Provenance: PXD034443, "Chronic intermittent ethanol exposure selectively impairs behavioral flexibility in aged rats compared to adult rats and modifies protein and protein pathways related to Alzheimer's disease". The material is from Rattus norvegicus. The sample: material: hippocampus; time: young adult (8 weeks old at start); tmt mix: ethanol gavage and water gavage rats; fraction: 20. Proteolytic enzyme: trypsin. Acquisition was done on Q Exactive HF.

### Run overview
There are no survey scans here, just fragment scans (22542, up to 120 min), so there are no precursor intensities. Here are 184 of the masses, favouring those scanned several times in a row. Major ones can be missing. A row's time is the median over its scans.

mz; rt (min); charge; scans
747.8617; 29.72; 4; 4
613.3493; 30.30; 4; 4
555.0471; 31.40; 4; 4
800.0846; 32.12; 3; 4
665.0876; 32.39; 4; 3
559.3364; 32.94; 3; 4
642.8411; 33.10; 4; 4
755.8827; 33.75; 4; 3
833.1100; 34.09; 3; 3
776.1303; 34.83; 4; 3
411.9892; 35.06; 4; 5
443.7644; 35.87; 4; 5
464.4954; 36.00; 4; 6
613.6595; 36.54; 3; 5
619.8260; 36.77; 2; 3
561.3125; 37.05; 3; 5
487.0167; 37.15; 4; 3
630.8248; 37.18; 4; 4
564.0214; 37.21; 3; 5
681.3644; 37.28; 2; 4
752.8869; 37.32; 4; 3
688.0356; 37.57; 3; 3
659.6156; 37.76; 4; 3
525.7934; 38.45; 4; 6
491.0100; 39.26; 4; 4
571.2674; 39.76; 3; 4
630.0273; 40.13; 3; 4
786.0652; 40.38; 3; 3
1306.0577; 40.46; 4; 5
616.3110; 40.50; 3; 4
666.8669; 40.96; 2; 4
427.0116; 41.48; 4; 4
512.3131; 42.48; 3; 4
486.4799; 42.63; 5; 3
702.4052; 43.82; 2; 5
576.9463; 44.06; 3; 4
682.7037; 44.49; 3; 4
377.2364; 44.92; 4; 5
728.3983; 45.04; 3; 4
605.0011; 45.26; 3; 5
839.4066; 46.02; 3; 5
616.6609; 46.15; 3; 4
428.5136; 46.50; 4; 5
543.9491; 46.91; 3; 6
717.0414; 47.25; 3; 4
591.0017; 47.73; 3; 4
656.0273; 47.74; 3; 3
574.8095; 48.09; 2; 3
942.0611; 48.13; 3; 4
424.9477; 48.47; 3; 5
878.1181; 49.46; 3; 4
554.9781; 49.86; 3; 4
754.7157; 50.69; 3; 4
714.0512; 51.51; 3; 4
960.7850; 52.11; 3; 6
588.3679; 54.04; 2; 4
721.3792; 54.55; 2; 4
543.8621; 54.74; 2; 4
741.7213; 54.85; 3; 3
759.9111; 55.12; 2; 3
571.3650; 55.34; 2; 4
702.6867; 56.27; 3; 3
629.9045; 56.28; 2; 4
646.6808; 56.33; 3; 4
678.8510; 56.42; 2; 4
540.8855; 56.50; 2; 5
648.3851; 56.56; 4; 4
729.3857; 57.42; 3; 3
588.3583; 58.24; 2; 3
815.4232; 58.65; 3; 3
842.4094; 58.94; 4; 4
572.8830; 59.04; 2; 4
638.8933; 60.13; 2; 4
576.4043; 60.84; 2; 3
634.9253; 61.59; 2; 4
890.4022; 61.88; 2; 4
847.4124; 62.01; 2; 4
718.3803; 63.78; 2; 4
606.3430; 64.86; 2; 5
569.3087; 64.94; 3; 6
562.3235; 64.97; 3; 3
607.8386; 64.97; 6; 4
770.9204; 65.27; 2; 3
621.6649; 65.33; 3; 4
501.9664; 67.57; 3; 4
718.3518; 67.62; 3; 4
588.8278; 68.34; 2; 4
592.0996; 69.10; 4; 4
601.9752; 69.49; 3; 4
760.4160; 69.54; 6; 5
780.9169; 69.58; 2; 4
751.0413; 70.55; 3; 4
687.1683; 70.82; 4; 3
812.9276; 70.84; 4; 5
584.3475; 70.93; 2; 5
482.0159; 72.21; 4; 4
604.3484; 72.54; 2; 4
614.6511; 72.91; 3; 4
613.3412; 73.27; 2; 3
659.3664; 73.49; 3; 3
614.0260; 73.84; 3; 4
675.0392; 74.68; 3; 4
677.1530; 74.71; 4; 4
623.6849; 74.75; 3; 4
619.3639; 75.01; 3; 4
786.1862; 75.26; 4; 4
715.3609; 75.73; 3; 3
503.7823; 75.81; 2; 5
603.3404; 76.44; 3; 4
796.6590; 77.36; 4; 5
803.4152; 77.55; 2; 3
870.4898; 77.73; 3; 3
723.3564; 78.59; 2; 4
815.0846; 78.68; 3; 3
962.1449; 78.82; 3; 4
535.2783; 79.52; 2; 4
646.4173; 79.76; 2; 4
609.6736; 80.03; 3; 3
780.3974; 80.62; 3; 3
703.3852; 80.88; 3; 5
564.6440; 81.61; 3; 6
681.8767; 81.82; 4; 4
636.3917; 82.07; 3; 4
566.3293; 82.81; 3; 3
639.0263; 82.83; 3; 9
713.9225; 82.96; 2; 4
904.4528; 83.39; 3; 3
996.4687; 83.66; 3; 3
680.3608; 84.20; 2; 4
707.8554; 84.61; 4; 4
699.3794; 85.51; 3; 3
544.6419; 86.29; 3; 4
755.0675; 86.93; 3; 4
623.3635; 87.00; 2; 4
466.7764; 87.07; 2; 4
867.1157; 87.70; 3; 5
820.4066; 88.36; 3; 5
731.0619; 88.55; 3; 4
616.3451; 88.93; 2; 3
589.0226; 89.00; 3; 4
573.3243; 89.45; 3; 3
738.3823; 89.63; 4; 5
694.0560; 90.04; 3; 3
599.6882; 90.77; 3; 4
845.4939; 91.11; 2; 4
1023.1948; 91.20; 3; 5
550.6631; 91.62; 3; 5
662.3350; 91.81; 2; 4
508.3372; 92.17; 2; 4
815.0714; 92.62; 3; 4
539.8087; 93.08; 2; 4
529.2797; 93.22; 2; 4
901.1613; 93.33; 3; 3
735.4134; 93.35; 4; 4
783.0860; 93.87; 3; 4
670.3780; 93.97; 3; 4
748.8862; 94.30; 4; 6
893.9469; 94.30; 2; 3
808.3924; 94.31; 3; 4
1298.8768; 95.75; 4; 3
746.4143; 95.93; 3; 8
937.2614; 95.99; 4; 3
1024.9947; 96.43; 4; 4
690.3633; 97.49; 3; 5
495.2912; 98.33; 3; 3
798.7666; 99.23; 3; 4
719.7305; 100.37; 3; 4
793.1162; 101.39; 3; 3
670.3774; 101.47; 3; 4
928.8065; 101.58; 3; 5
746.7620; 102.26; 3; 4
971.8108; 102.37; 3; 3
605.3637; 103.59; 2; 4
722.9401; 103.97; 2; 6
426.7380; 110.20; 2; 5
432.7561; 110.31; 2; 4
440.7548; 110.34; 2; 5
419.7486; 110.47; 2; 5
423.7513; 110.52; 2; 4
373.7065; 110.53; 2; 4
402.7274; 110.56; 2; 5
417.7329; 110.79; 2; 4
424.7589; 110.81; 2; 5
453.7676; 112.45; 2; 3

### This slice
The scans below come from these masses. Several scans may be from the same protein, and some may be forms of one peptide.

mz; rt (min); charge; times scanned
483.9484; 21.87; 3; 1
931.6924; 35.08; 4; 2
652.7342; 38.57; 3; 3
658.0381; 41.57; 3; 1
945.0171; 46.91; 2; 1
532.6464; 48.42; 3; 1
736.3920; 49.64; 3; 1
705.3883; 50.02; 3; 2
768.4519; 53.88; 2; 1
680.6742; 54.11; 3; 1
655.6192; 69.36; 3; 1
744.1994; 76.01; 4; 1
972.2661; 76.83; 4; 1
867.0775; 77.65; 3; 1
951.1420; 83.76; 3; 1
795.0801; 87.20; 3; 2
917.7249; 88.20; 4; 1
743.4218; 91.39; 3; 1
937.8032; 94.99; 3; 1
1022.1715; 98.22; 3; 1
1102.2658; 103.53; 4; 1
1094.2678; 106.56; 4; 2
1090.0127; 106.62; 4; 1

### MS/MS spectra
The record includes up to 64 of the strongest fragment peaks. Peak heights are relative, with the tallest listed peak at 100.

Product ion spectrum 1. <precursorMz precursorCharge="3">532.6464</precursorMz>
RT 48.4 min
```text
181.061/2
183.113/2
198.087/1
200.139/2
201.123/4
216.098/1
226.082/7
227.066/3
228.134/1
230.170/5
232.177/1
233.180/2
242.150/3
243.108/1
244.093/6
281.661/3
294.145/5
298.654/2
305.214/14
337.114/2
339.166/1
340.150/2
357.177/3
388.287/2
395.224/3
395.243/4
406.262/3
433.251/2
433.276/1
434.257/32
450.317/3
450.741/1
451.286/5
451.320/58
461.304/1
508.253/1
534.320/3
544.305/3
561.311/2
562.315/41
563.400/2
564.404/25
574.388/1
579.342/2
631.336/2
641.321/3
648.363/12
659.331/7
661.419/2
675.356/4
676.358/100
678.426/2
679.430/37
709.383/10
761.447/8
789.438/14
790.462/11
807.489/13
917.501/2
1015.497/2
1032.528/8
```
Proposed peptides:
- (+304.21)-EQNLQDIK(+304.21) (very high, 99%)
Protein: Alpha-adducin (Add1, Q63028)
Explained peaks: y1 (451.320) | y2 (564.404) | y3 (679.430) | y4 (807.489) | b1 (434.257) | b2 (562.315) | b3 (676.358) | b4 (789.438) | b5 (917.501) | b6 (1032.528) | y3-H2O (661.419) | y4-NH3 (790.462) | y4-H2O++ (395.243) | b2-H2O (544.305) | b3-NH3 (659.331) | b6-NH3 (1015.497) | a1 (406.262) | a2 (534.320) | a3 (648.363) | a4 (761.447) | int NL-CO (200.139) | int QD-CO (216.098) | int NL (228.134) | int LQ (242.150) | int QN (243.108) | int QD (244.093) | int LQD (357.177) | intact tag (305.214)

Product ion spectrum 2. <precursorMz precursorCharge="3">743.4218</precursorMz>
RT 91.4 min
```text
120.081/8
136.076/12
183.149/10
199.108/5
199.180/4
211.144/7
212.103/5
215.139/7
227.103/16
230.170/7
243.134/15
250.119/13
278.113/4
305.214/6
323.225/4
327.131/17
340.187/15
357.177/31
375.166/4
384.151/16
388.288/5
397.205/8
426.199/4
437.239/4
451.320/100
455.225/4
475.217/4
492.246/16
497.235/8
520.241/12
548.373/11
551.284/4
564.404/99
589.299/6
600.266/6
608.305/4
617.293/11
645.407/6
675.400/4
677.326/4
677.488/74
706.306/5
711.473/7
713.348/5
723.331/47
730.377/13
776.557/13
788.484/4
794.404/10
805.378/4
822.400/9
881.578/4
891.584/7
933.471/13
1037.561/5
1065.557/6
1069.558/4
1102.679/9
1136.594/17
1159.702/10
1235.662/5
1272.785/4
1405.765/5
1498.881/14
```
Proposed peptides:
- LENYPIPELGPNDVLLK(+304.21) (very high, 99%)
Protein: Sorbitol dehydrogenase (Sord, P27867)
Explained peaks: y1 (451.320) | y2 (564.404) | y3 (677.488) | y4 (776.557) | y5 (891.584) | y7 (1102.679) | y8 (1159.702) | y9 (1272.785) | y11 (1498.881) | b2 (243.134) | b3 (357.177) | b4 (520.241) | b5 (617.293) | b6 (730.377) | b9 (1069.558) | b5-NH3 (600.266) | b6-NH3 (713.348) | a2 (215.139) | a4 (492.246) | a5 (589.299) | int PI-CO (183.149) | int PE-CO (199.108) | int PI (211.144) | int PN (212.103) | int PE (227.103) | int NY-CO (250.119) | int NY (278.113) | int PND (327.131) | int IPE (340.187) | int NYP (375.166) | int GPND (384.151) | int PNDV (426.199) | int PIPE (437.239) | int PELGPN (608.305) | imm. Y (136.076) | intact tag (305.214)

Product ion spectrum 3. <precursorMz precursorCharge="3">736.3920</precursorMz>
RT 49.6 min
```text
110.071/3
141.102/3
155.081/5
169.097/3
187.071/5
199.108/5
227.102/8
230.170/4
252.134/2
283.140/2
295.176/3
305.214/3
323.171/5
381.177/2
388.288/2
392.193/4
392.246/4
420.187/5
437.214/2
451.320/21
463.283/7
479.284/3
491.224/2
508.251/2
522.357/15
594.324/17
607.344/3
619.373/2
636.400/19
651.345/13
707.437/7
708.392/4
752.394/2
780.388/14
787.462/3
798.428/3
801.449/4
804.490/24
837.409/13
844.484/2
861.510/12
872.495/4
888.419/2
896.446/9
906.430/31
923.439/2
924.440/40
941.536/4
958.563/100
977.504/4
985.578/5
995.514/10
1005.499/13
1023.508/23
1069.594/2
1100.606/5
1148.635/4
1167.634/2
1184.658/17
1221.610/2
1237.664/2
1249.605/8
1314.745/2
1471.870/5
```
Proposed peptides:
- (+304.21)-SAMGEGSVPEPGPANAK(+304.21) (very high, 99%)
Protein: Amyloid beta precursor protein binding family B member 1 (Apbb1, P46933)
Explained peaks: y1 (451.320) | y2 (522.357) | y3 (636.400) | y4 (707.437) | y5 (804.490) | y6 (861.510) | y7 (958.563) | y9 (1184.658) | b1 (392.246) | b2 (463.283) | b3 (594.324) | b4 (651.345) | b5 (780.388) | b6 (837.409) | b7 (924.440) | b8 (1023.508) | b10 (1249.605) | y3-NH3 (619.373) | y5-NH3 (787.462) | y6-NH3 (844.484) | y7-NH3 (941.536) | y8-H2O (1069.594) | y9-NH3 (1167.634) | y14-H2O++ (798.428) | b7-H2O (906.430) | b8-H2O (1005.499) | a5 (752.394) | a7 (896.446) | a8 (995.514) | a10 (1221.610) | int PA-CO (141.102) | int PG (155.081) | int PA (169.097) | int GE (187.071) | int PE-CO (199.108) | int PE (227.102) | int PGP (252.134) | int PAN (283.140) | int PGPA (323.171) | int PEPG (381.177) | int PGPAN (437.214) | int PGPANA (508.251) | intact tag (305.214)

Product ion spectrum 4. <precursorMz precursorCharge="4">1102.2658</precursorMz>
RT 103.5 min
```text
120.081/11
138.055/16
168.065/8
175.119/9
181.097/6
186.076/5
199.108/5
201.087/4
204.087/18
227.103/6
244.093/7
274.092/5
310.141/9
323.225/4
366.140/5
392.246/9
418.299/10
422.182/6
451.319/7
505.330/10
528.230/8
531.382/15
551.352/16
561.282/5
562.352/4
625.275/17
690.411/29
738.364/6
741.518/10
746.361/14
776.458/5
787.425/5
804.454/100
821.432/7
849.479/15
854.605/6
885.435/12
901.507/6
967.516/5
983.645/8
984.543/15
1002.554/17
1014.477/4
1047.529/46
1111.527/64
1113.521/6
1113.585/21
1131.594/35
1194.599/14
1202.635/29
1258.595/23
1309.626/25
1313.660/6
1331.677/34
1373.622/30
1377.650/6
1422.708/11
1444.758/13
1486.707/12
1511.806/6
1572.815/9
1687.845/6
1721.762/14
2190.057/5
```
Proposed peptides:
- (+304.21)-SLGQNPTEAELQDM(+15.99)INEVDADGNGTIDFPEFLTMM(+15.99)AR (low, 60%)
- (+304.21)-SLGQNPTEAELQDM(+15.99)INEVDADGNGTIDFPEFLTM(+15.99)MAR (very low, 35%)
Protein: Calmodulin-1 (Calm1, P0DP29)
Explained peaks, taking the likeliest candidate: y1 (175.119) | y5 (625.275) | y6 (738.364) | y7 (885.435) | y8 (1014.477) | y9 (1111.527) | y10 (1258.595) | y11 (1373.622) | y12 (1486.707) | b1 (392.246) | b2 (505.330) | b3 (562.352) | b4 (690.411) | b5 (804.454) | b6 (901.507) | b7 (1002.554) | b8 (1131.594) | b9 (1202.635) | b10 (1331.677) | b11 (1444.758) | b12 (1572.815) | b13 (1687.845) | y5-CH4SO (561.282) | y7-CH4SO (821.432) | y9-CH4SO (1047.529) | y10-CH4SO (1194.599) | y11-CH4SO (1309.626) | y12-CH4SO (1422.708) | b5-NH3 (787.425) | b7-H2O (984.543) | b8-H2O (1113.585) | b10-H2O (1313.660) | a5 (776.458) | int PT-H2O (181.097) | int PT (199.108) | int EA (201.087) | int PE (227.103) | int QD (244.093) | int PTEAE (528.230) | imm. F (120.081)

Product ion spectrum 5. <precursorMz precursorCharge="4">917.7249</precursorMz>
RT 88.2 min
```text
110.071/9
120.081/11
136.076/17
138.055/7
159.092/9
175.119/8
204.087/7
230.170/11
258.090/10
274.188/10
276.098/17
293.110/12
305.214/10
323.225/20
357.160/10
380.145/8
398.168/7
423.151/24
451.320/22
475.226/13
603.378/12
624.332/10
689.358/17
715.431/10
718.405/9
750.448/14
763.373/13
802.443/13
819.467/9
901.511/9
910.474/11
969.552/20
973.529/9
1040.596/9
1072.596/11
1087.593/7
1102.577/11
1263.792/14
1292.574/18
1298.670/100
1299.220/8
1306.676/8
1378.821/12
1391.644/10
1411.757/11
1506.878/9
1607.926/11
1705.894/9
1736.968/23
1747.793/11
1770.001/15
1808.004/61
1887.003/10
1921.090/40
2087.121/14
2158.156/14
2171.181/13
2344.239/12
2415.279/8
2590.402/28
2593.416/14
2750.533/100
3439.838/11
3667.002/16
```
Proposed peptides:
- (+304.21)-ALNDLK(+304.21)DQTEAIPC(+57.02)VVGDEEVWTSDVR (very high, 99%)
Protein: Delta-1-pyrroline-5-carboxylate dehydrogenase, mitochondrial (Aldh4a1, P0C2X9)
Explained peaks: y1 (175.119) | y2 (274.188) | y6 (763.373) | y11 (1292.574) | y12 (1391.644) | y15 (1747.793) | b3 (603.378) | b4 (718.405) | b6 (1263.792) | b7 (1378.821) | b8 (1506.878) | b9 (1607.926) | b10 (1736.968) | b11 (1808.004) | b12 (1921.090) | int PC(+57.02)V (357.160) | imm. W (159.092) | intact tag (305.214)

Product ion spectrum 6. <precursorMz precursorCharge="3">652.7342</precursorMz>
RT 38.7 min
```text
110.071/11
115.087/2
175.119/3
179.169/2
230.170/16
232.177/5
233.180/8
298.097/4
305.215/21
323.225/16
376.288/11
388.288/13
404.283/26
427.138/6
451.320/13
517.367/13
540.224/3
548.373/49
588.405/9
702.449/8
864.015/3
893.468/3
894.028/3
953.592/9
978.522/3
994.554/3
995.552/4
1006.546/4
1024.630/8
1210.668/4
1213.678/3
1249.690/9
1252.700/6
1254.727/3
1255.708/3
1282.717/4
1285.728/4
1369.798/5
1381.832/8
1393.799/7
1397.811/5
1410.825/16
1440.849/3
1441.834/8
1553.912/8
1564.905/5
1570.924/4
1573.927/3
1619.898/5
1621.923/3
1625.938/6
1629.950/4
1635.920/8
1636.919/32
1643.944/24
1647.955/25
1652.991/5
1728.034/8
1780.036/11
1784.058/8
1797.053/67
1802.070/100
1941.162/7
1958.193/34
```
Proposed peptides:
- (+304.21)-VIANC(+57.02)NK(+304.21)PK(+304.21) (very high, 99%)
Protein: Diacylglycerol lipase-beta (Daglb, P0C1S9)
Explained peaks: y1 (451.320) | y2 (548.373) | b1 (404.283) | b2 (517.367) | b3 (588.405) | b4 (702.449) | a1 (376.288) | intact tag (305.215)

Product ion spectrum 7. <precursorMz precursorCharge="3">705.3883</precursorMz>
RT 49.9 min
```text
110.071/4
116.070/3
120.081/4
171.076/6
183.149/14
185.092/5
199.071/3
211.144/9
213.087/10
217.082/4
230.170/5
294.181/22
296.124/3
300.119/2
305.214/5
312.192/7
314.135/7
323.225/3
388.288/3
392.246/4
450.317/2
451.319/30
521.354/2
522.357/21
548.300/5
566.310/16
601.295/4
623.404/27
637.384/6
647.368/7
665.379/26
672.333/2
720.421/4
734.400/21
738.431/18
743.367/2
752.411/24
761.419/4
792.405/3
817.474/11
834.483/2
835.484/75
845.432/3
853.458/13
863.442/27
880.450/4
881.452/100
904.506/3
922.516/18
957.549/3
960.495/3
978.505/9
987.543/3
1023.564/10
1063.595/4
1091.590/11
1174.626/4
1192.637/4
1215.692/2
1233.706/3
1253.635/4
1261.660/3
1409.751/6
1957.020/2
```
Proposed peptides:
- (+304.21)-SSSVSEPLTSPDTAK(+304.21) (very high, 99%)
Protein: peptidylprolyl isomerase (Fkbp15, A0A8I5ZXY2)
Explained peaks: y1 (451.319) | y2 (522.357) | y3 (623.404) | y4 (738.431) | y5 (835.484) | y6 (922.516) | y7 (1023.564) | y9 (1233.706) | b1 (392.246) | b3 (566.310) | b4 (665.379) | b5 (752.411) | b6 (881.452) | b7 (978.505) | b8 (1091.590) | b9 (1192.637) | y4-H2O (720.421) | y5-H2O (817.474) | y6-H2O (904.506) | y9-H2O (1215.692) | b3-H2O (548.300) | b4-H2O (647.368) | b5-H2O (734.400) | b6-H2O (863.442) | b7-H2O (960.495) | b9-H2O (1174.626) | b10-H2O (1261.660) | a4 (637.384) | a6 (853.458) | a8 (1063.595) | int PL-CO (183.149) | int SP (185.092) | int SE-H2O (199.071) | int PL (211.144) | int PD (213.087) | int SE (217.082) | int PLT-H2O (294.181) | int SEP-H2O (296.124) | int SPD (300.119) | int PLT (312.192) | int SEP (314.135) | intact tag (305.214)

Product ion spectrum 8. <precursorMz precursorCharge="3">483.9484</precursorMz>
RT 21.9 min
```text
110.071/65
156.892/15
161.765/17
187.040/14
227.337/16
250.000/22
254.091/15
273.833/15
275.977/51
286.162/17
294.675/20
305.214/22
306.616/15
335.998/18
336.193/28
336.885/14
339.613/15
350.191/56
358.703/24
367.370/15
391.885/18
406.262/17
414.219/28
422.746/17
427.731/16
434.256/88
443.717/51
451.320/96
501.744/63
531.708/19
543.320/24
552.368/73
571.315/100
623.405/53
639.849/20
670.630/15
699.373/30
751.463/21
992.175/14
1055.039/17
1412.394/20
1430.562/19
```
Proposed peptides:
- (+304.21)-EHQQATK(+304.21) (very high, 99%)
Protein: Ubiquitin carboxyl-terminal hydrolase 15 (Usp15, Q9R085)
Explained peaks: y1 (451.320) | y2 (552.368) | y3 (623.405) | y4 (751.463) | b1 (434.256) | b2 (571.315) | b2++ (286.162) | b3 (699.373) | b3++ (350.191) | b4++ (414.219) | a1 (406.262) | a2 (543.320) | imm. H (110.071) | intact tag (305.214)

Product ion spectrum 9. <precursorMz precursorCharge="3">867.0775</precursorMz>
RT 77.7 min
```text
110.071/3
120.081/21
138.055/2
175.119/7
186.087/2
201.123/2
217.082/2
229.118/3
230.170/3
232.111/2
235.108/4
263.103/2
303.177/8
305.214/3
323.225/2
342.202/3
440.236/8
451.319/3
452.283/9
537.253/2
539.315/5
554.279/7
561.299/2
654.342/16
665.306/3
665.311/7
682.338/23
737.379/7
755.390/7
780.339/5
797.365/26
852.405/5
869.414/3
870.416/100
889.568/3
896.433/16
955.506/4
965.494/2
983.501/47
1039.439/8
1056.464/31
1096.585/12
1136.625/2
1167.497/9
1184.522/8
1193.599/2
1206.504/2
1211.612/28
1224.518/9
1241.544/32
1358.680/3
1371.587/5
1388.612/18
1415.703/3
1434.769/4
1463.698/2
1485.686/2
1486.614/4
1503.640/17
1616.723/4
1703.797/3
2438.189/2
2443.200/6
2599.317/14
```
Proposed peptides:
- (+304.21)-FSDTDLLDFGQC(+57.02)VDQNHQR (very high, 99%)
Protein: N-acetylneuraminate lyase (Npl, Q66H59)
Explained peaks: y1 (175.119) | y2 (303.177) | y3 (440.236) | y4 (554.279) | y5 (682.338) | y6 (797.365) | y7 (896.433) | y8 (1056.464) | y9 (1184.522) | y10 (1241.544) | y11 (1388.612) | y12 (1503.640) | y13 (1616.723) | b1 (452.283) | b2 (539.315) | b3 (654.342) | b4 (755.390) | b5 (870.416) | b6 (983.501) | b7 (1096.585) | b8 (1211.612) | b9 (1358.680) | b10 (1415.703) | b12 (1703.797) | y4-NH3 (537.253) | y5-NH3 (665.311) | y6-NH3 (780.339) | y8-NH3 (1039.439) | y9-NH3 (1167.497) | y10-NH3 (1224.518) | y11-NH3 (1371.587) | y12-NH3 (1486.614) | b4-H2O (737.379) | b5-H2O (852.405) | b6-H2O (965.494) | b8-H2O (1193.599) | a6 (955.506) | int GQ (186.087) | int DL-CO (201.123) | int DT (217.082) | int DL (229.118) | int DF-CO (235.108) | int DF (263.103) | int DLL (342.202) | imm. H (110.071) | imm. F (120.081) | intact tag (305.214)

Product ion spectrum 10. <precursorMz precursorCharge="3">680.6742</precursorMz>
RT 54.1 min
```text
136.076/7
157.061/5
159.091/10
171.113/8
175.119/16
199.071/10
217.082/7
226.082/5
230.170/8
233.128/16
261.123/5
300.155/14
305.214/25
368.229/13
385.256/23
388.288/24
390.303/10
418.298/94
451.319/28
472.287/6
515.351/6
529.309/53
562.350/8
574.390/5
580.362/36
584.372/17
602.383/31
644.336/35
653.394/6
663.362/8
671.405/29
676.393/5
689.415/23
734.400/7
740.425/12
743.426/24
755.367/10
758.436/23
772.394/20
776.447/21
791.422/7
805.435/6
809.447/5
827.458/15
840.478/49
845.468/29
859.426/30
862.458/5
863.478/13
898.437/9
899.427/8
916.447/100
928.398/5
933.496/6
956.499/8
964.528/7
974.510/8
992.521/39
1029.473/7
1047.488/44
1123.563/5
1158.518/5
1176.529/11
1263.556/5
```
Proposed peptides:
- (+304.21)-LPSSSSEMGSQDGSPLR with an M+1 precursor (very high, 99%)
Protein: Glutathione hydrolase 7 (Ggt7, Q99MZ4)
Explained peaks: y1 (175.119) | y3 (385.256) | y4 (472.287) | y5 (529.309) | y6 (644.336) | y7 (772.394) | y8 (859.426) | y9 (916.447) | y10 (1047.488) | y11 (1176.529) | y12 (1263.556) | b1 (418.298) | b2 (515.351) | b3 (602.383) | b4 (689.415) | b5 (776.447) | b6 (863.478) | b7 (992.521) | b8 (1123.563) | y3-NH3 (368.229) | y7-NH3 (755.367) | y9-H2O (898.437) | y9-NH3 (899.427) | y10-H2O (1029.473) | y11-H2O (1158.518) | b3-H2O (584.372) | b4-H2O (671.405) | b5-H2O (758.436) | b6-H2O (845.468) | b7-H2O (974.510) | a1 (390.303) | a3 (574.390) | a7 (964.528) | int SE-H2O (199.071) | int SE (217.082) | intact tag (305.214)

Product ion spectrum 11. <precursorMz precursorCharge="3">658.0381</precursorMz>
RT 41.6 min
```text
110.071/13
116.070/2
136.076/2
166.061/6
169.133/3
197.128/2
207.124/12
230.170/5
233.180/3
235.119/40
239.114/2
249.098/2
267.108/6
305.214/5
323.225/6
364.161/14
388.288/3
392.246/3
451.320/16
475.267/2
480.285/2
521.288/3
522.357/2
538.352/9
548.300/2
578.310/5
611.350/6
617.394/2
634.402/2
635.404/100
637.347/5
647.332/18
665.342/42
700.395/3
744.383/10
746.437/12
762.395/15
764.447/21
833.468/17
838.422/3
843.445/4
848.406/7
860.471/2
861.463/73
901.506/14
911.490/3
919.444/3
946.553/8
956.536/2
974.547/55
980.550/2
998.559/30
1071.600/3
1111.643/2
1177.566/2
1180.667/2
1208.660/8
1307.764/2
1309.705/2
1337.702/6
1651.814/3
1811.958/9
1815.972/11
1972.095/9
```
Proposed peptides:
- (+304.21)-SEGSPVLPHEPSK(+304.21) (very high, 99%)
Protein: non-specific serine/threonine protein kinase (Tnik, A0A0G2K490)
Explained peaks: y1 (451.320) | y2 (538.352) | y3 (635.404) | y4 (764.447) | y5 (901.506) | y6 (998.559) | y7 (1111.643) | y9 (1307.764) | b1 (392.246) | b2 (521.288) | b3 (578.310) | b4 (665.342) | b5 (762.395) | b6 (861.463) | b7 (974.547) | b8 (1071.600) | b9 (1208.660) | b10 (1337.702) | y3-H2O (617.394) | y4-H2O (746.437) | y6-H2O (980.550) | b4-H2O (647.332) | b5-H2O (744.383) | b6-H2O (843.445) | b7-H2O (956.536) | a4 (637.347) | a6 (833.468) | a7 (946.553) | a9 (1180.667) | a10 (1309.705) | p (1972.095) | int PV-CO (169.133) | int PV (197.128) | int PH-CO (207.124) | int PH (235.119) | int HE-CO (239.114) | int HE-H2O (249.098) | int HE (267.108) | int PHE (364.161) | imm. H (110.071) | intact tag (305.214)

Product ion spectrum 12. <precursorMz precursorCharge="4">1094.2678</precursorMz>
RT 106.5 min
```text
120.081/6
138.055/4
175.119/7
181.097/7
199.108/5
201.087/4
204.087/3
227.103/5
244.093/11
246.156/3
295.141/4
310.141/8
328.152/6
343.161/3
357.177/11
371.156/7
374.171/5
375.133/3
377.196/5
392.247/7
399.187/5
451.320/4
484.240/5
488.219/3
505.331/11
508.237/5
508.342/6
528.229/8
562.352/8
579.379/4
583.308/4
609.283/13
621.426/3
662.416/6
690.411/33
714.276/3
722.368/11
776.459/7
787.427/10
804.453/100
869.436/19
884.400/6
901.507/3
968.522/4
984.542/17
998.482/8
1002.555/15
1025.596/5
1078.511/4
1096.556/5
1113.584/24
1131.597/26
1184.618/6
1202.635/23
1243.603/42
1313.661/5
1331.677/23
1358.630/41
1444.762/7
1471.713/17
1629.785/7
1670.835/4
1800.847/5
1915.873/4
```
Proposed peptides:
- (+304.21)-SLGQNPTEAELQDMINEVDADGNGTIDFPEFLTMMAR (very high, 99%)
Protein: Calmodulin-1 (Calm1, P0DP29)
Explained peaks: y1 (175.119) | y2 (246.156) | y3 (377.196) | y4 (508.237) | y5 (609.283) | y6 (722.368) | y7 (869.436) | y8 (998.482) | b1 (392.247) | b2 (505.331) | b3 (562.352) | b4 (690.411) | b5 (804.453) | b6 (901.507) | b7 (1002.555) | b8 (1131.597) | b9 (1202.635) | b10 (1331.677) | b11 (1444.762) | y9-NH3 (1078.511) | b5-NH3 (787.427) | b7-H2O (984.542) | b8-H2O (1113.584) | b9-H2O (1184.618) | b10-H2O (1313.661) | a4 (662.416) | a5 (776.459) | int PT-H2O (181.097) | int PT (199.108) | int EA (201.087) | int PE (227.103) | int QD (244.093) | int PTE-H2O (310.141) | int PTE (328.152) | int NEV (343.161) | int LQD (357.177) | int FPE (374.171) | int QDM (375.133) | int PTEA (399.187) | int LQDM (488.219) | int PTEAE (528.229) | imm. F (120.081)

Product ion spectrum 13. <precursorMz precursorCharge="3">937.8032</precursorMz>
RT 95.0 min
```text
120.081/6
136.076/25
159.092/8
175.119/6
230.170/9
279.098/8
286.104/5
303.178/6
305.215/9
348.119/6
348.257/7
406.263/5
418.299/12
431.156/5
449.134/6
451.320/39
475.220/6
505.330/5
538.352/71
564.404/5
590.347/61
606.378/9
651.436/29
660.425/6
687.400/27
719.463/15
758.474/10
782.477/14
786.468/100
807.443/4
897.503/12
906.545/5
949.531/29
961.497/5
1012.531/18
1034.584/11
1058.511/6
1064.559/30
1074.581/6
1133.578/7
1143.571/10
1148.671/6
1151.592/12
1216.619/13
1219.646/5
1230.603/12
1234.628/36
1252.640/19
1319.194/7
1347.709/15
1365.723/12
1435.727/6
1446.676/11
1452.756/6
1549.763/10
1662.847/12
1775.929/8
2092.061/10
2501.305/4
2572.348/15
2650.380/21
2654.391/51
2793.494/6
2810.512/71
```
Proposed peptides:
- (+304.21)-LGDPVYDSTISESMDDMLSK(+304.21) (very high, 99%)
Protein: Glutathione hydrolase 7 (Ggt7, Q99MZ4)
Explained peaks: y1 (451.320) | y2 (538.352) | y3 (651.436) | y4 (782.477) | y5 (897.503) | y6 (1012.531) | y7 (1143.571) | y8 (1230.603) | y10 (1446.676) | b1 (418.299) | b3 (590.347) | b4 (687.400) | b5 (786.468) | b6 (949.531) | b7 (1064.559) | b8 (1151.592) | b9 (1252.640) | b10 (1365.723) | b11 (1452.756) | b8-H2O (1133.578) | b9-H2O (1234.628) | b10-H2O (1347.709) | a5 (758.474) | int YD (279.098) | int SMDD (449.134) | int DPVY (475.220) | imm. Y (136.076) | intact tag (305.215)

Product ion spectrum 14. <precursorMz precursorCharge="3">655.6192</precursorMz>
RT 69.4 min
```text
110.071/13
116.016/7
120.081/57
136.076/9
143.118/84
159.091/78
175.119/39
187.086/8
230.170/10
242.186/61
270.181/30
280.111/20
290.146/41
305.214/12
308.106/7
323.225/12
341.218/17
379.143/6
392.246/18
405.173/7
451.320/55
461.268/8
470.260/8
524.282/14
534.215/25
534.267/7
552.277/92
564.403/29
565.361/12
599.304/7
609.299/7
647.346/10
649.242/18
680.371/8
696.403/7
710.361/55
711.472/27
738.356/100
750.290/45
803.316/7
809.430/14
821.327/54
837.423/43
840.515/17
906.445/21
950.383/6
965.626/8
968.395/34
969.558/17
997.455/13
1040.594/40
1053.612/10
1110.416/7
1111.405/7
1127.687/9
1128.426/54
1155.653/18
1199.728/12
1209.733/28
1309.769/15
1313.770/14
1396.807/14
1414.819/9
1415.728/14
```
Proposed peptides:
- (+304.21)-SC(+57.02)WVC(+57.02)FATDEDDR (very high, 99%)
Protein: E3 ubiquitin-protein ligase MARCHF5 (Marchf5, B0BNF6)
Explained peaks: y1 (175.119) | y2 (290.146) | y3 (405.173) | y4 (534.215) | y5 (649.242) | y6 (750.290) | y7 (821.327) | y8 (968.395) | y9 (1128.426) | b1 (392.246) | b2 (552.277) | b3 (738.356) | b4 (837.423) | b5 (997.455) | y7-H2O (803.316) | y8-H2O (950.383) | y9-H2O (1110.416) | y9-NH3 (1111.405) | b2-H2O (534.267) | a2 (524.282) | a3 (710.361) | a4 (809.430) | int C(+57.02)F-CO (280.111) | int C(+57.02)F (308.106) | int C(+57.02)FA (379.143) | imm. F (120.081) | imm. W (159.091) | intact tag (305.214)

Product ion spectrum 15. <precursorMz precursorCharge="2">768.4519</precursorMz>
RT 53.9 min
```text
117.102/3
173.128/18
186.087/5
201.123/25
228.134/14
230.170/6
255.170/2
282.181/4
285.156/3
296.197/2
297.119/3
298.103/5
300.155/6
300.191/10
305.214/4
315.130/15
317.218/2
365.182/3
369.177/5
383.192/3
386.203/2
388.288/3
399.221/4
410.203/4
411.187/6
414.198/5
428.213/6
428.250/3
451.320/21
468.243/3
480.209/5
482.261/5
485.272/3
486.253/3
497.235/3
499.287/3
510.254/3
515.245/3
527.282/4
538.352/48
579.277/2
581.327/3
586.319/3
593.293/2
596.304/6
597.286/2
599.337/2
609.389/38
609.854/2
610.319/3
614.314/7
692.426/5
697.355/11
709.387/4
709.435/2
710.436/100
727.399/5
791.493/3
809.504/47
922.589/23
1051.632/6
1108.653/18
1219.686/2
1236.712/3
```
Proposed peptides:
- SLVQGELVTASK(+304.21) (very high, 99%)
Protein: Alpha-adducin (Add1, Q63028)
Explained peaks: y1 (451.320) | y2 (538.352) | y3 (609.389) | y4 (710.436) | y5 (809.504) | y6 (922.589) | y7 (1051.632) | y8 (1108.653) | y9 (1236.712) | b2 (201.123) | b3 (300.191) | b4 (428.250) | b5 (485.272) | b6 (614.314) | b7 (727.399) | y4-H2O (692.426) | y5-H2O (791.493) | y9-NH3 (1219.686) | y9-H2O++ (609.854) | b3-H2O (282.181) | b5-NH3 (468.243) | b6-H2O (596.304) | b6-NH3 (597.286) | b7-H2O (709.387) | a2 (173.128) | a6 (586.319) | int QG (186.087) | int VQ (228.134) | int VQG (285.156) | int QGE-H2O (297.119) | int GEL (300.155) | int QGE (315.130) | int GELV (399.221) | int VQGE (414.198) | int QGEL (428.213) | intact tag (305.214)

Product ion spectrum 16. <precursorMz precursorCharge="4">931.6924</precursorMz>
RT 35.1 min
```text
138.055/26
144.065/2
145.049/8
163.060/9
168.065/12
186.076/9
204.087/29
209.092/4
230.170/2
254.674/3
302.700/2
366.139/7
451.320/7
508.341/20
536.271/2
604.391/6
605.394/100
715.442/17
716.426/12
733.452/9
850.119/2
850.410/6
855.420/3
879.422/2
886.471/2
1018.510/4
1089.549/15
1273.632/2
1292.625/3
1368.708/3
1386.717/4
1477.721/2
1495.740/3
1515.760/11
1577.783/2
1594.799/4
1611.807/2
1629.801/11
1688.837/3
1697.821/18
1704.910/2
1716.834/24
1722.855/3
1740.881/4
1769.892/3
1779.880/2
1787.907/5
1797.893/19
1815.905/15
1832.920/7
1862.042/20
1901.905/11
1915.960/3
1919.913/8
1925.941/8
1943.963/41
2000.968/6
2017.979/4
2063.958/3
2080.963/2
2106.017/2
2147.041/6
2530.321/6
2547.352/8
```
Proposed peptides: none found

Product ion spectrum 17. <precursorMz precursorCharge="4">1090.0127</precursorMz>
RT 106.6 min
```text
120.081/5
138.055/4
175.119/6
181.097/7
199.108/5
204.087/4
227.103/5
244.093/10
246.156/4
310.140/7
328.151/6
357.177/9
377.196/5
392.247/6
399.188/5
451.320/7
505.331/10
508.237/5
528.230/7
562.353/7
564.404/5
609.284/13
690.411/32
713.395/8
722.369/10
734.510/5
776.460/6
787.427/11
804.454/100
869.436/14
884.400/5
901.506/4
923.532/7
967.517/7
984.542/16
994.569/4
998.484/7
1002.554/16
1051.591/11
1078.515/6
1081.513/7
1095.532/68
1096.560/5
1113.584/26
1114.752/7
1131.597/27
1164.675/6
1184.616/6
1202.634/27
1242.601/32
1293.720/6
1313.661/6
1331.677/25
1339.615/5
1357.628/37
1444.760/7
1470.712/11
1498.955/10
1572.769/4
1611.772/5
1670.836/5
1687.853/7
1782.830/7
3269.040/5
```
Proposed peptides:
- (+304.21)-SLGQNPTEAELQDMINEVDADGN(-17.03)GTIDFPEFLTMMAR (low, 45%)
- (+304.21)-SLGQNPTEAELQDMIN(-17.03)EVDADGNGTIDFPEFLTMMAR (very low, 20%)
Protein: Calmodulin-1 (Calm1, P0DP29), if the peptide is right
Explained peaks, taking the likeliest candidate: y1 (175.119) | y2 (246.156) | y3 (377.196) | y4 (508.237) | y5 (609.284) | y6 (722.369) | y7 (869.436) | y8 (998.484) | y9 (1095.532) | y10 (1242.601) | y11 (1357.628) | y12 (1470.712) | y16 (1782.830) | b1 (392.247) | b2 (505.331) | b3 (562.353) | b4 (690.411) | b5 (804.454) | b6 (901.506) | b7 (1002.554) | b8 (1131.597) | b9 (1202.634) | b10 (1331.677) | b11 (1444.760) | b13 (1687.853) | y9-NH3 (1078.515) | y11-H2O (1339.615) | b5-NH3 (787.427) | b7-H2O (984.542) | b8-H2O (1113.584) | b9-H2O (1184.616) | b10-H2O (1313.661) | a5 (776.460) | int PT-H2O (181.097) | int PT (199.108) | int PE (227.103) | int QD (244.093) | int PTE-H2O (310.140) | int PTE (328.151) | int LQD (357.177) | int PTEA (399.188) | int PTEAE (528.230) | imm. F (120.081)

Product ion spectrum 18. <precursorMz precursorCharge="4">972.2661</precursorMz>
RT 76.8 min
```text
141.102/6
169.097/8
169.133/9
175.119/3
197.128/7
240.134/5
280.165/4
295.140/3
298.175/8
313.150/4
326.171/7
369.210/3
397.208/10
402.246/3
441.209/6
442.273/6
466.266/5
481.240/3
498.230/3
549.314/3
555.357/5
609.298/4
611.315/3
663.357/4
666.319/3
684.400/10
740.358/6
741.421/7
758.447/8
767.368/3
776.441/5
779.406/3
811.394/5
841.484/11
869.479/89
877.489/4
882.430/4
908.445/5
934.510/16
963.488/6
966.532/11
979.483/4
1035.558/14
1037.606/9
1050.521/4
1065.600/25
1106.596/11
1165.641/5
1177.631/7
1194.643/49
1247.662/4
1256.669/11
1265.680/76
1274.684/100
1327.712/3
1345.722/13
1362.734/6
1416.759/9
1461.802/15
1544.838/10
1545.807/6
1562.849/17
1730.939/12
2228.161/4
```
Proposed peptides:
- (+304.21)-HLEGQPVEAPVTPAPSQQGLEAAPAATGTLNFGGIR (very high, 99%)
Protein: V-type proton ATPase subunit a (Atp6v0a1, A0ABK0LQM6)
Explained peaks: y1 (175.119) | y4 (402.246) | y5 (549.314) | y6 (663.357) | y7 (776.441) | y8 (877.489) | y9 (934.510) | y10 (1035.558) | y11 (1106.596) | y12 (1177.631) | y13 (1274.684) | y14 (1345.722) | y15 (1416.759) | y16 (1545.807) | b1 (442.273) | b2 (555.357) | b3 (684.400) | b4 (741.421) | b5 (869.479) | b6 (966.532) | b7 (1065.600) | b8 (1194.643) | b9 (1265.680) | b10 (1362.734) | b11 (1461.802) | b12 (1562.849) | b14 (1730.939) | b19 (2228.161) | y13-H2O (1256.669) | y14-H2O (1327.712) | b9-H2O (1247.662) | b12-H2O (1544.838) | a5 (841.484) | a7 (1037.606) | int AP-CO (141.102) | int AP (169.097) | int PV-CO (169.133) | int PV (197.128) | int AAP (240.134) | int PVT-H2O (280.165) | int PSQ-H2O (295.140) | int PVT (298.175) | int PSQ (313.150) | int PVE (326.171) | int APVT (369.210) | int PVEA (397.208) | int PSQQ (441.209) | int PVTPA (466.266) | int PAPSQ (481.240) | int PSQQG (498.230) | int PAPSQQ (609.298) | int PSQQGL (611.315)

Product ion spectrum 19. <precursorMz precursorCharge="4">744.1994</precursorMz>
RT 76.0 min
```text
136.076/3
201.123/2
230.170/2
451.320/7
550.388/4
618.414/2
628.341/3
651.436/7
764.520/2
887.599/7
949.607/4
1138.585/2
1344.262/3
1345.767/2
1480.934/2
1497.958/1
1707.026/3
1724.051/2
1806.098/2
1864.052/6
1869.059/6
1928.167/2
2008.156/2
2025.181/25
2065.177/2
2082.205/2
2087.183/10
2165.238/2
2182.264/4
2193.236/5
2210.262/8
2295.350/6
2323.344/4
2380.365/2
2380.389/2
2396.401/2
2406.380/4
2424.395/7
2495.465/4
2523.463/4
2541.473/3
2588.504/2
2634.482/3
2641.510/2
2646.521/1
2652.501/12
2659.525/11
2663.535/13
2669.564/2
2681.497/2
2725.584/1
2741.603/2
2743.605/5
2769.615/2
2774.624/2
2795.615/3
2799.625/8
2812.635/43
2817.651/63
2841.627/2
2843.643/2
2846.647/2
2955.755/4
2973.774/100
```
Proposed peptides:
- (+304.21)-TIVIRPPFLRPEVSDGQITVK(+304.21) (very high, 99%)
Protein: Palmitoyltransferase ZDHHC5 (Zdhhc5, Q2THW7)
Explained peaks: y1 (451.320) | y2 (550.388) | y3 (651.436) | y4 (764.520) | y6 (949.607) | y16 (2087.183) | b3 (618.414) | b5 (887.599) | b10 (1497.958) | b12 (1724.051) | b15 (2025.181) | b16 (2082.205) | b17 (2210.262) | b18 (2323.344) | b19 (2424.395) | b20 (2523.463) | b10-NH3 (1480.934) | b12-NH3 (1707.026) | b13-NH3 (1806.098) | b15-NH3 (2008.156) | b16-NH3 (2065.177) | b17-NH3 (2193.236) | b19-H2O (2406.380) | a17 (2182.264) | a18 (2295.350) | a19 (2396.401) | a20 (2495.465) | p (2973.774)

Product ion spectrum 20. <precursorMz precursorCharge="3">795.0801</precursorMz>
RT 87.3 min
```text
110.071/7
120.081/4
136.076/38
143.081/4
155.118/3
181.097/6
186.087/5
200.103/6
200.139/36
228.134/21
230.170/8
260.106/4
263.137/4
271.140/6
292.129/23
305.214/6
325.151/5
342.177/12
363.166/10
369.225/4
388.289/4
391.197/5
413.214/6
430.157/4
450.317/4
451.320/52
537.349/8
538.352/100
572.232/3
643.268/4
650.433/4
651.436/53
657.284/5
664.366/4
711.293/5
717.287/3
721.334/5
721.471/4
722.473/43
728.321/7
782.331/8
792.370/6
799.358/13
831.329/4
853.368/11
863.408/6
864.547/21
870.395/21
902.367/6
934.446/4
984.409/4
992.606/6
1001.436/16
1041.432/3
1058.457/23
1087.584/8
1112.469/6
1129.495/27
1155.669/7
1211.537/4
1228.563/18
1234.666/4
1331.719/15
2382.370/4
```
Proposed peptides:
- NINADEAAAMGAVYQAAALSK(+304.21) (very high, 99%)
Protein: Hypoxia up-regulated protein 1 (Hyou1, Q63617)
Explained peaks: y1 (451.320) | y2 (538.352) | y3 (651.436) | y4 (722.473) | y6 (864.547) | y7 (992.606) | y8 (1155.669) | b2 (228.134) | b3 (342.177) | b4 (413.214) | b6 (657.284) | b7 (728.321) | b8 (799.358) | b9 (870.395) | b10 (1001.436) | b11 (1058.457) | b12 (1129.495) | b13 (1228.563) | b3-NH3 (325.151) | b7-NH3 (711.293) | b8-NH3 (782.331) | b9-NH3 (853.368) | b10-NH3 (984.409) | b11-NH3 (1041.432) | b12-NH3 (1112.469) | b13-NH3 (1211.537) | a2 (200.139) | int AA (143.081) | int NA (186.087) | int QA (200.103) | int AMG (260.106) | int VY (263.137) | int QAA (271.140) | int YQ (292.129) | int YQA (363.166) | int VYQ (391.197) | int NADE (430.157) | imm. Y (136.076) | intact tag (305.214)

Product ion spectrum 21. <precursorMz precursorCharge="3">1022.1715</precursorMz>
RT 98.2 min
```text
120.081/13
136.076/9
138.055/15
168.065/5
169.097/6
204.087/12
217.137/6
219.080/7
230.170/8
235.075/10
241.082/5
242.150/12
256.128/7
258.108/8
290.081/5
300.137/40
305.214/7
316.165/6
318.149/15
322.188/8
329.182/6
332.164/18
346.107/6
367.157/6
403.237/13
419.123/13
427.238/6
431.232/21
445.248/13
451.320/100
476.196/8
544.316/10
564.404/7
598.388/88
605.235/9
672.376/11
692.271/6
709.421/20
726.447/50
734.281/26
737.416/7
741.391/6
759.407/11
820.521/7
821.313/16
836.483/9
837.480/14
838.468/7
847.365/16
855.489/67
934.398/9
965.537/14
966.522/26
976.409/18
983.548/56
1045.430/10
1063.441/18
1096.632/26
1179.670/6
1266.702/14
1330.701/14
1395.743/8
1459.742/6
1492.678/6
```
Proposed peptides:
- VSMILQSPAFC(+57.02)EELESM(+15.99)IQEQFK(+304.21) (very high, 99%)
Protein: Alpha-adducin (Add1, Q63028)
Explained peaks: y1 (451.320) | y2 (598.388) | y3 (726.447) | y4 (855.489) | y5 (983.548) | y6 (1096.632) | y8 (1330.701) | y9 (1459.742) | b3 (318.149) | b4 (431.232) | b5 (544.316) | b6 (672.376) | b7 (759.407) | b13 (1492.678) | y3-NH3 (709.421) | y4-H2O (837.480) | y4-NH3 (838.468) | y5-H2O (965.537) | y5-NH3 (966.522) | y7-CH4SO (1179.670) | y8-CH4SO (1266.702) | y9-CH4SO (1395.743) | b2-H2O (169.097) | b3-H2O (300.137) | b7-H2O (741.391) | a4 (403.237) | int SM (219.080) | int SM(+15.99) (235.075) | int LQ (242.150) | int SPA (256.128) | int QE (258.108) | int C(+57.02)E (290.081) | int PAF (316.165) | int LQS (329.182) | int SMI (332.164) | int C(+57.02)EE (419.123) | int SMIL (445.248) | int PAFC(+57.02) (476.196) | int PAFC(+57.02)E (605.235) | int PAFC(+57.02)EE (734.281) | imm. F (120.081) | intact tag (305.214)

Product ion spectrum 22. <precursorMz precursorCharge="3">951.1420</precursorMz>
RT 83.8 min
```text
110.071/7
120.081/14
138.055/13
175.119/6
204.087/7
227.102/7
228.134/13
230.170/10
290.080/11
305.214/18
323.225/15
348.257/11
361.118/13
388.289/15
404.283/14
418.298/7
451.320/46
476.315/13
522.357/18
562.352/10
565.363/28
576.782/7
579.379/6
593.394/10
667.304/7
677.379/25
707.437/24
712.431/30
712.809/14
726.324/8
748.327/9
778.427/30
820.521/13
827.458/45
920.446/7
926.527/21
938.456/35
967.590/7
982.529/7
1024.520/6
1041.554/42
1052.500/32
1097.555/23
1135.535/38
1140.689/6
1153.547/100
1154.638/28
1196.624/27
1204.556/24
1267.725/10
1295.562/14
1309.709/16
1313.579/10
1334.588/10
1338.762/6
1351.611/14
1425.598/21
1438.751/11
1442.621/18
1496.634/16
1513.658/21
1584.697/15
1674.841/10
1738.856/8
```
Proposed peptides:
- (+304.21)-VSADTC(+57.02)NTC(+57.02)EAALLDVDFNK(+304.21) (very high, 99%)
Protein: DNA topoisomerase (Top3b, D4A9Z2)
Explained peaks: y1 (451.320) | y2 (565.363) | y3 (712.431) | y4 (827.458) | y5 (926.527) | y6 (1041.554) | y7 (1154.638) | y8 (1267.725) | y9 (1338.762) | b1 (404.283) | b3 (562.352) | b4 (677.379) | b5 (778.427) | b6 (938.456) | b7 (1052.500) | b8 (1153.547) | b9 (1313.579) | b10 (1442.621) | b11 (1513.658) | b12 (1584.697) | y6-NH3 (1024.520) | b6-H2O (920.446) | b8-H2O (1135.535) | b9-H2O (1295.562) | b10-NH3 (1425.598) | b11-NH3 (1496.634) | int C(+57.02)E (290.080) | int C(+57.02)EA (361.118) | imm. F (120.081) | intact tag (305.214)

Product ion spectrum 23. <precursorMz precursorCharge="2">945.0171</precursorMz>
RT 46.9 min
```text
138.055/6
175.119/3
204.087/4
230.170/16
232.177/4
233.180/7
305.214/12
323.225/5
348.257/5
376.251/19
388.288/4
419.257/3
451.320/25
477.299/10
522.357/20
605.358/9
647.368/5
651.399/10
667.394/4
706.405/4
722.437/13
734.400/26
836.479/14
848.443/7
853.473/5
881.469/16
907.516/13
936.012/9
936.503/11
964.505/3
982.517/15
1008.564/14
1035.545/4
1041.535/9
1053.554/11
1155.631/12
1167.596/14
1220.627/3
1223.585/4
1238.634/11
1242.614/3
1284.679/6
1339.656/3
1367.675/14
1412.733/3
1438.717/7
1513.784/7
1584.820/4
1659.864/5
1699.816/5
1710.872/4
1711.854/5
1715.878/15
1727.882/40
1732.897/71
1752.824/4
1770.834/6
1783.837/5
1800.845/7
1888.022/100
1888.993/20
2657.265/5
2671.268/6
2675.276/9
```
Proposed peptides:
- (+304.21)-ATQEFTANAEAK(+304.21) (very high, 99%)
Protein: N-acetylneuraminate lyase (Npl, Q66H59)
Explained peaks: y1 (451.320) | y2 (522.357) | y3 (651.399) | y4 (722.437) | y5 (836.479) | y6 (907.516) | y7 (1008.564) | y8 (1155.631) | y9 (1284.679) | y10 (1412.733) | y11 (1513.784) | b1 (376.251) | b2 (477.299) | b3 (605.358) | b4 (734.400) | b5 (881.469) | b6 (982.517) | b7 (1053.554) | b8 (1167.596) | b9 (1238.634) | b10 (1367.675) | b11 (1438.717) | b6-H2O (964.505) | b7-H2O (1035.545) | b9-H2O (1220.627) | a1 (348.257) | a4 (706.405) | a5 (853.473) | p-H2O++ (936.012) | p-NH3++ (936.503) | intact tag (305.214)

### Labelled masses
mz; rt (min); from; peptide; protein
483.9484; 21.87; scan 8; (+304.21)-EHQQATK(+304.21); Usp15
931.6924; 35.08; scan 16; unknown; -
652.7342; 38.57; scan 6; (+304.21)-VIANC(+57.02)NK(+304.21)PK(+304.21); Daglb
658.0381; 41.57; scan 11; (+304.21)-SEGSPVLPHEPSK(+304.21); Tnik
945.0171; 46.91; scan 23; (+304.21)-ATQEFTANAEAK(+304.21); Npl
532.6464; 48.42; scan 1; (+304.21)-EQNLQDIK(+304.21); Add1
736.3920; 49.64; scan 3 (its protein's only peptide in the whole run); (+304.21)-SAMGEGSVPEPGPANAK(+304.21); Apbb1 (rests on one peptide)
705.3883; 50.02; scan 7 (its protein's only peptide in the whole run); (+304.21)-SSSVSEPLTSPDTAK(+304.21); Fkbp15 (rests on one peptide)
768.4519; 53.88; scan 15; SLVQGELVTASK(+304.21); Add1
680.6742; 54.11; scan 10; (+304.21)-LPSSSSEMGSQDGSPLR with an M+1 precursor; Ggt7
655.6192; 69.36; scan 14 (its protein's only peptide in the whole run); (+304.21)-SC(+57.02)WVC(+57.02)FATDEDDR; Marchf5 (rests on one peptide)
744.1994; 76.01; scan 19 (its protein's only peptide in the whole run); (+304.21)-TIVIRPPFLRPEVSDGQITVK(+304.21); Zdhhc5 (rests on one peptide)
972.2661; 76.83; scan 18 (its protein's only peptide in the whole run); (+304.21)-HLEGQPVEAPVTPAPSQQGLEAAPAATGTLNFGGIR; Atp6v0a1 (rests on one peptide)
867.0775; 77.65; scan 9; (+304.21)-FSDTDLLDFGQC(+57.02)VDQNHQR; Npl
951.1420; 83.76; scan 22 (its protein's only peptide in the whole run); (+304.21)-VSADTC(+57.02)NTC(+57.02)EAALLDVDFNK(+304.21); Top3b (rests on one peptide)
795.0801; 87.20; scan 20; NINADEAAAMGAVYQAAALSK(+304.21); Hyou1
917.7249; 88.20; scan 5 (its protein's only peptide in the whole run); (+304.21)-ALNDLK(+304.21)DQTEAIPC(+57.02)VVGDEEVWTSDVR; Aldh4a1 (rests on one peptide)
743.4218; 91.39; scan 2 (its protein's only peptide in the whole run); LENYPIPELGPNDVLLK(+304.21); Sord (rests on one peptide)
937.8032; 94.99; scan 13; (+304.21)-LGDPVYDSTISESMDDMLSK(+304.21); Ggt7
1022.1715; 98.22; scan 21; VSMILQSPAFC(+57.02)EELESM(+15.99)IQEQFK(+304.21); Add1
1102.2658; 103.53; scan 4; (+304.21)-SLGQNPTEAELQDM(+15.99)INEVDADGNGTIDFPEFLTMM(+15.99)AR (site uncertain); Calm1
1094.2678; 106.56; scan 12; (+304.21)-SLGQNPTEAELQDMINEVDADGNGTIDFPEFLTMMAR; Calm1
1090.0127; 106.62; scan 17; (+304.21)-SLGQNPTEAELQDMINEVDADGN(-17.03)GTIDFPEFLTMMAR (only a guess); Calm1, if the peptide is right

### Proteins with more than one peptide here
- Scans 1, 15 and 21: 3 peptides of Alpha-adducin (Add1, Q63028). These scans cover residues 58-80, 508-515 and 532-543 of its 735 residues.
- Scans 9 and 23: 2 peptides of N-acetylneuraminate lyase (Npl, Q66H59). These scans cover residues 174-192 and 288-299 of its 320 residues.
- Scans 10 and 13: 2 peptides of Glutathione hydrolase 7 (Ggt7, Q99MZ4). These scans cover residues 70-86 and 422-441 of its 662 residues.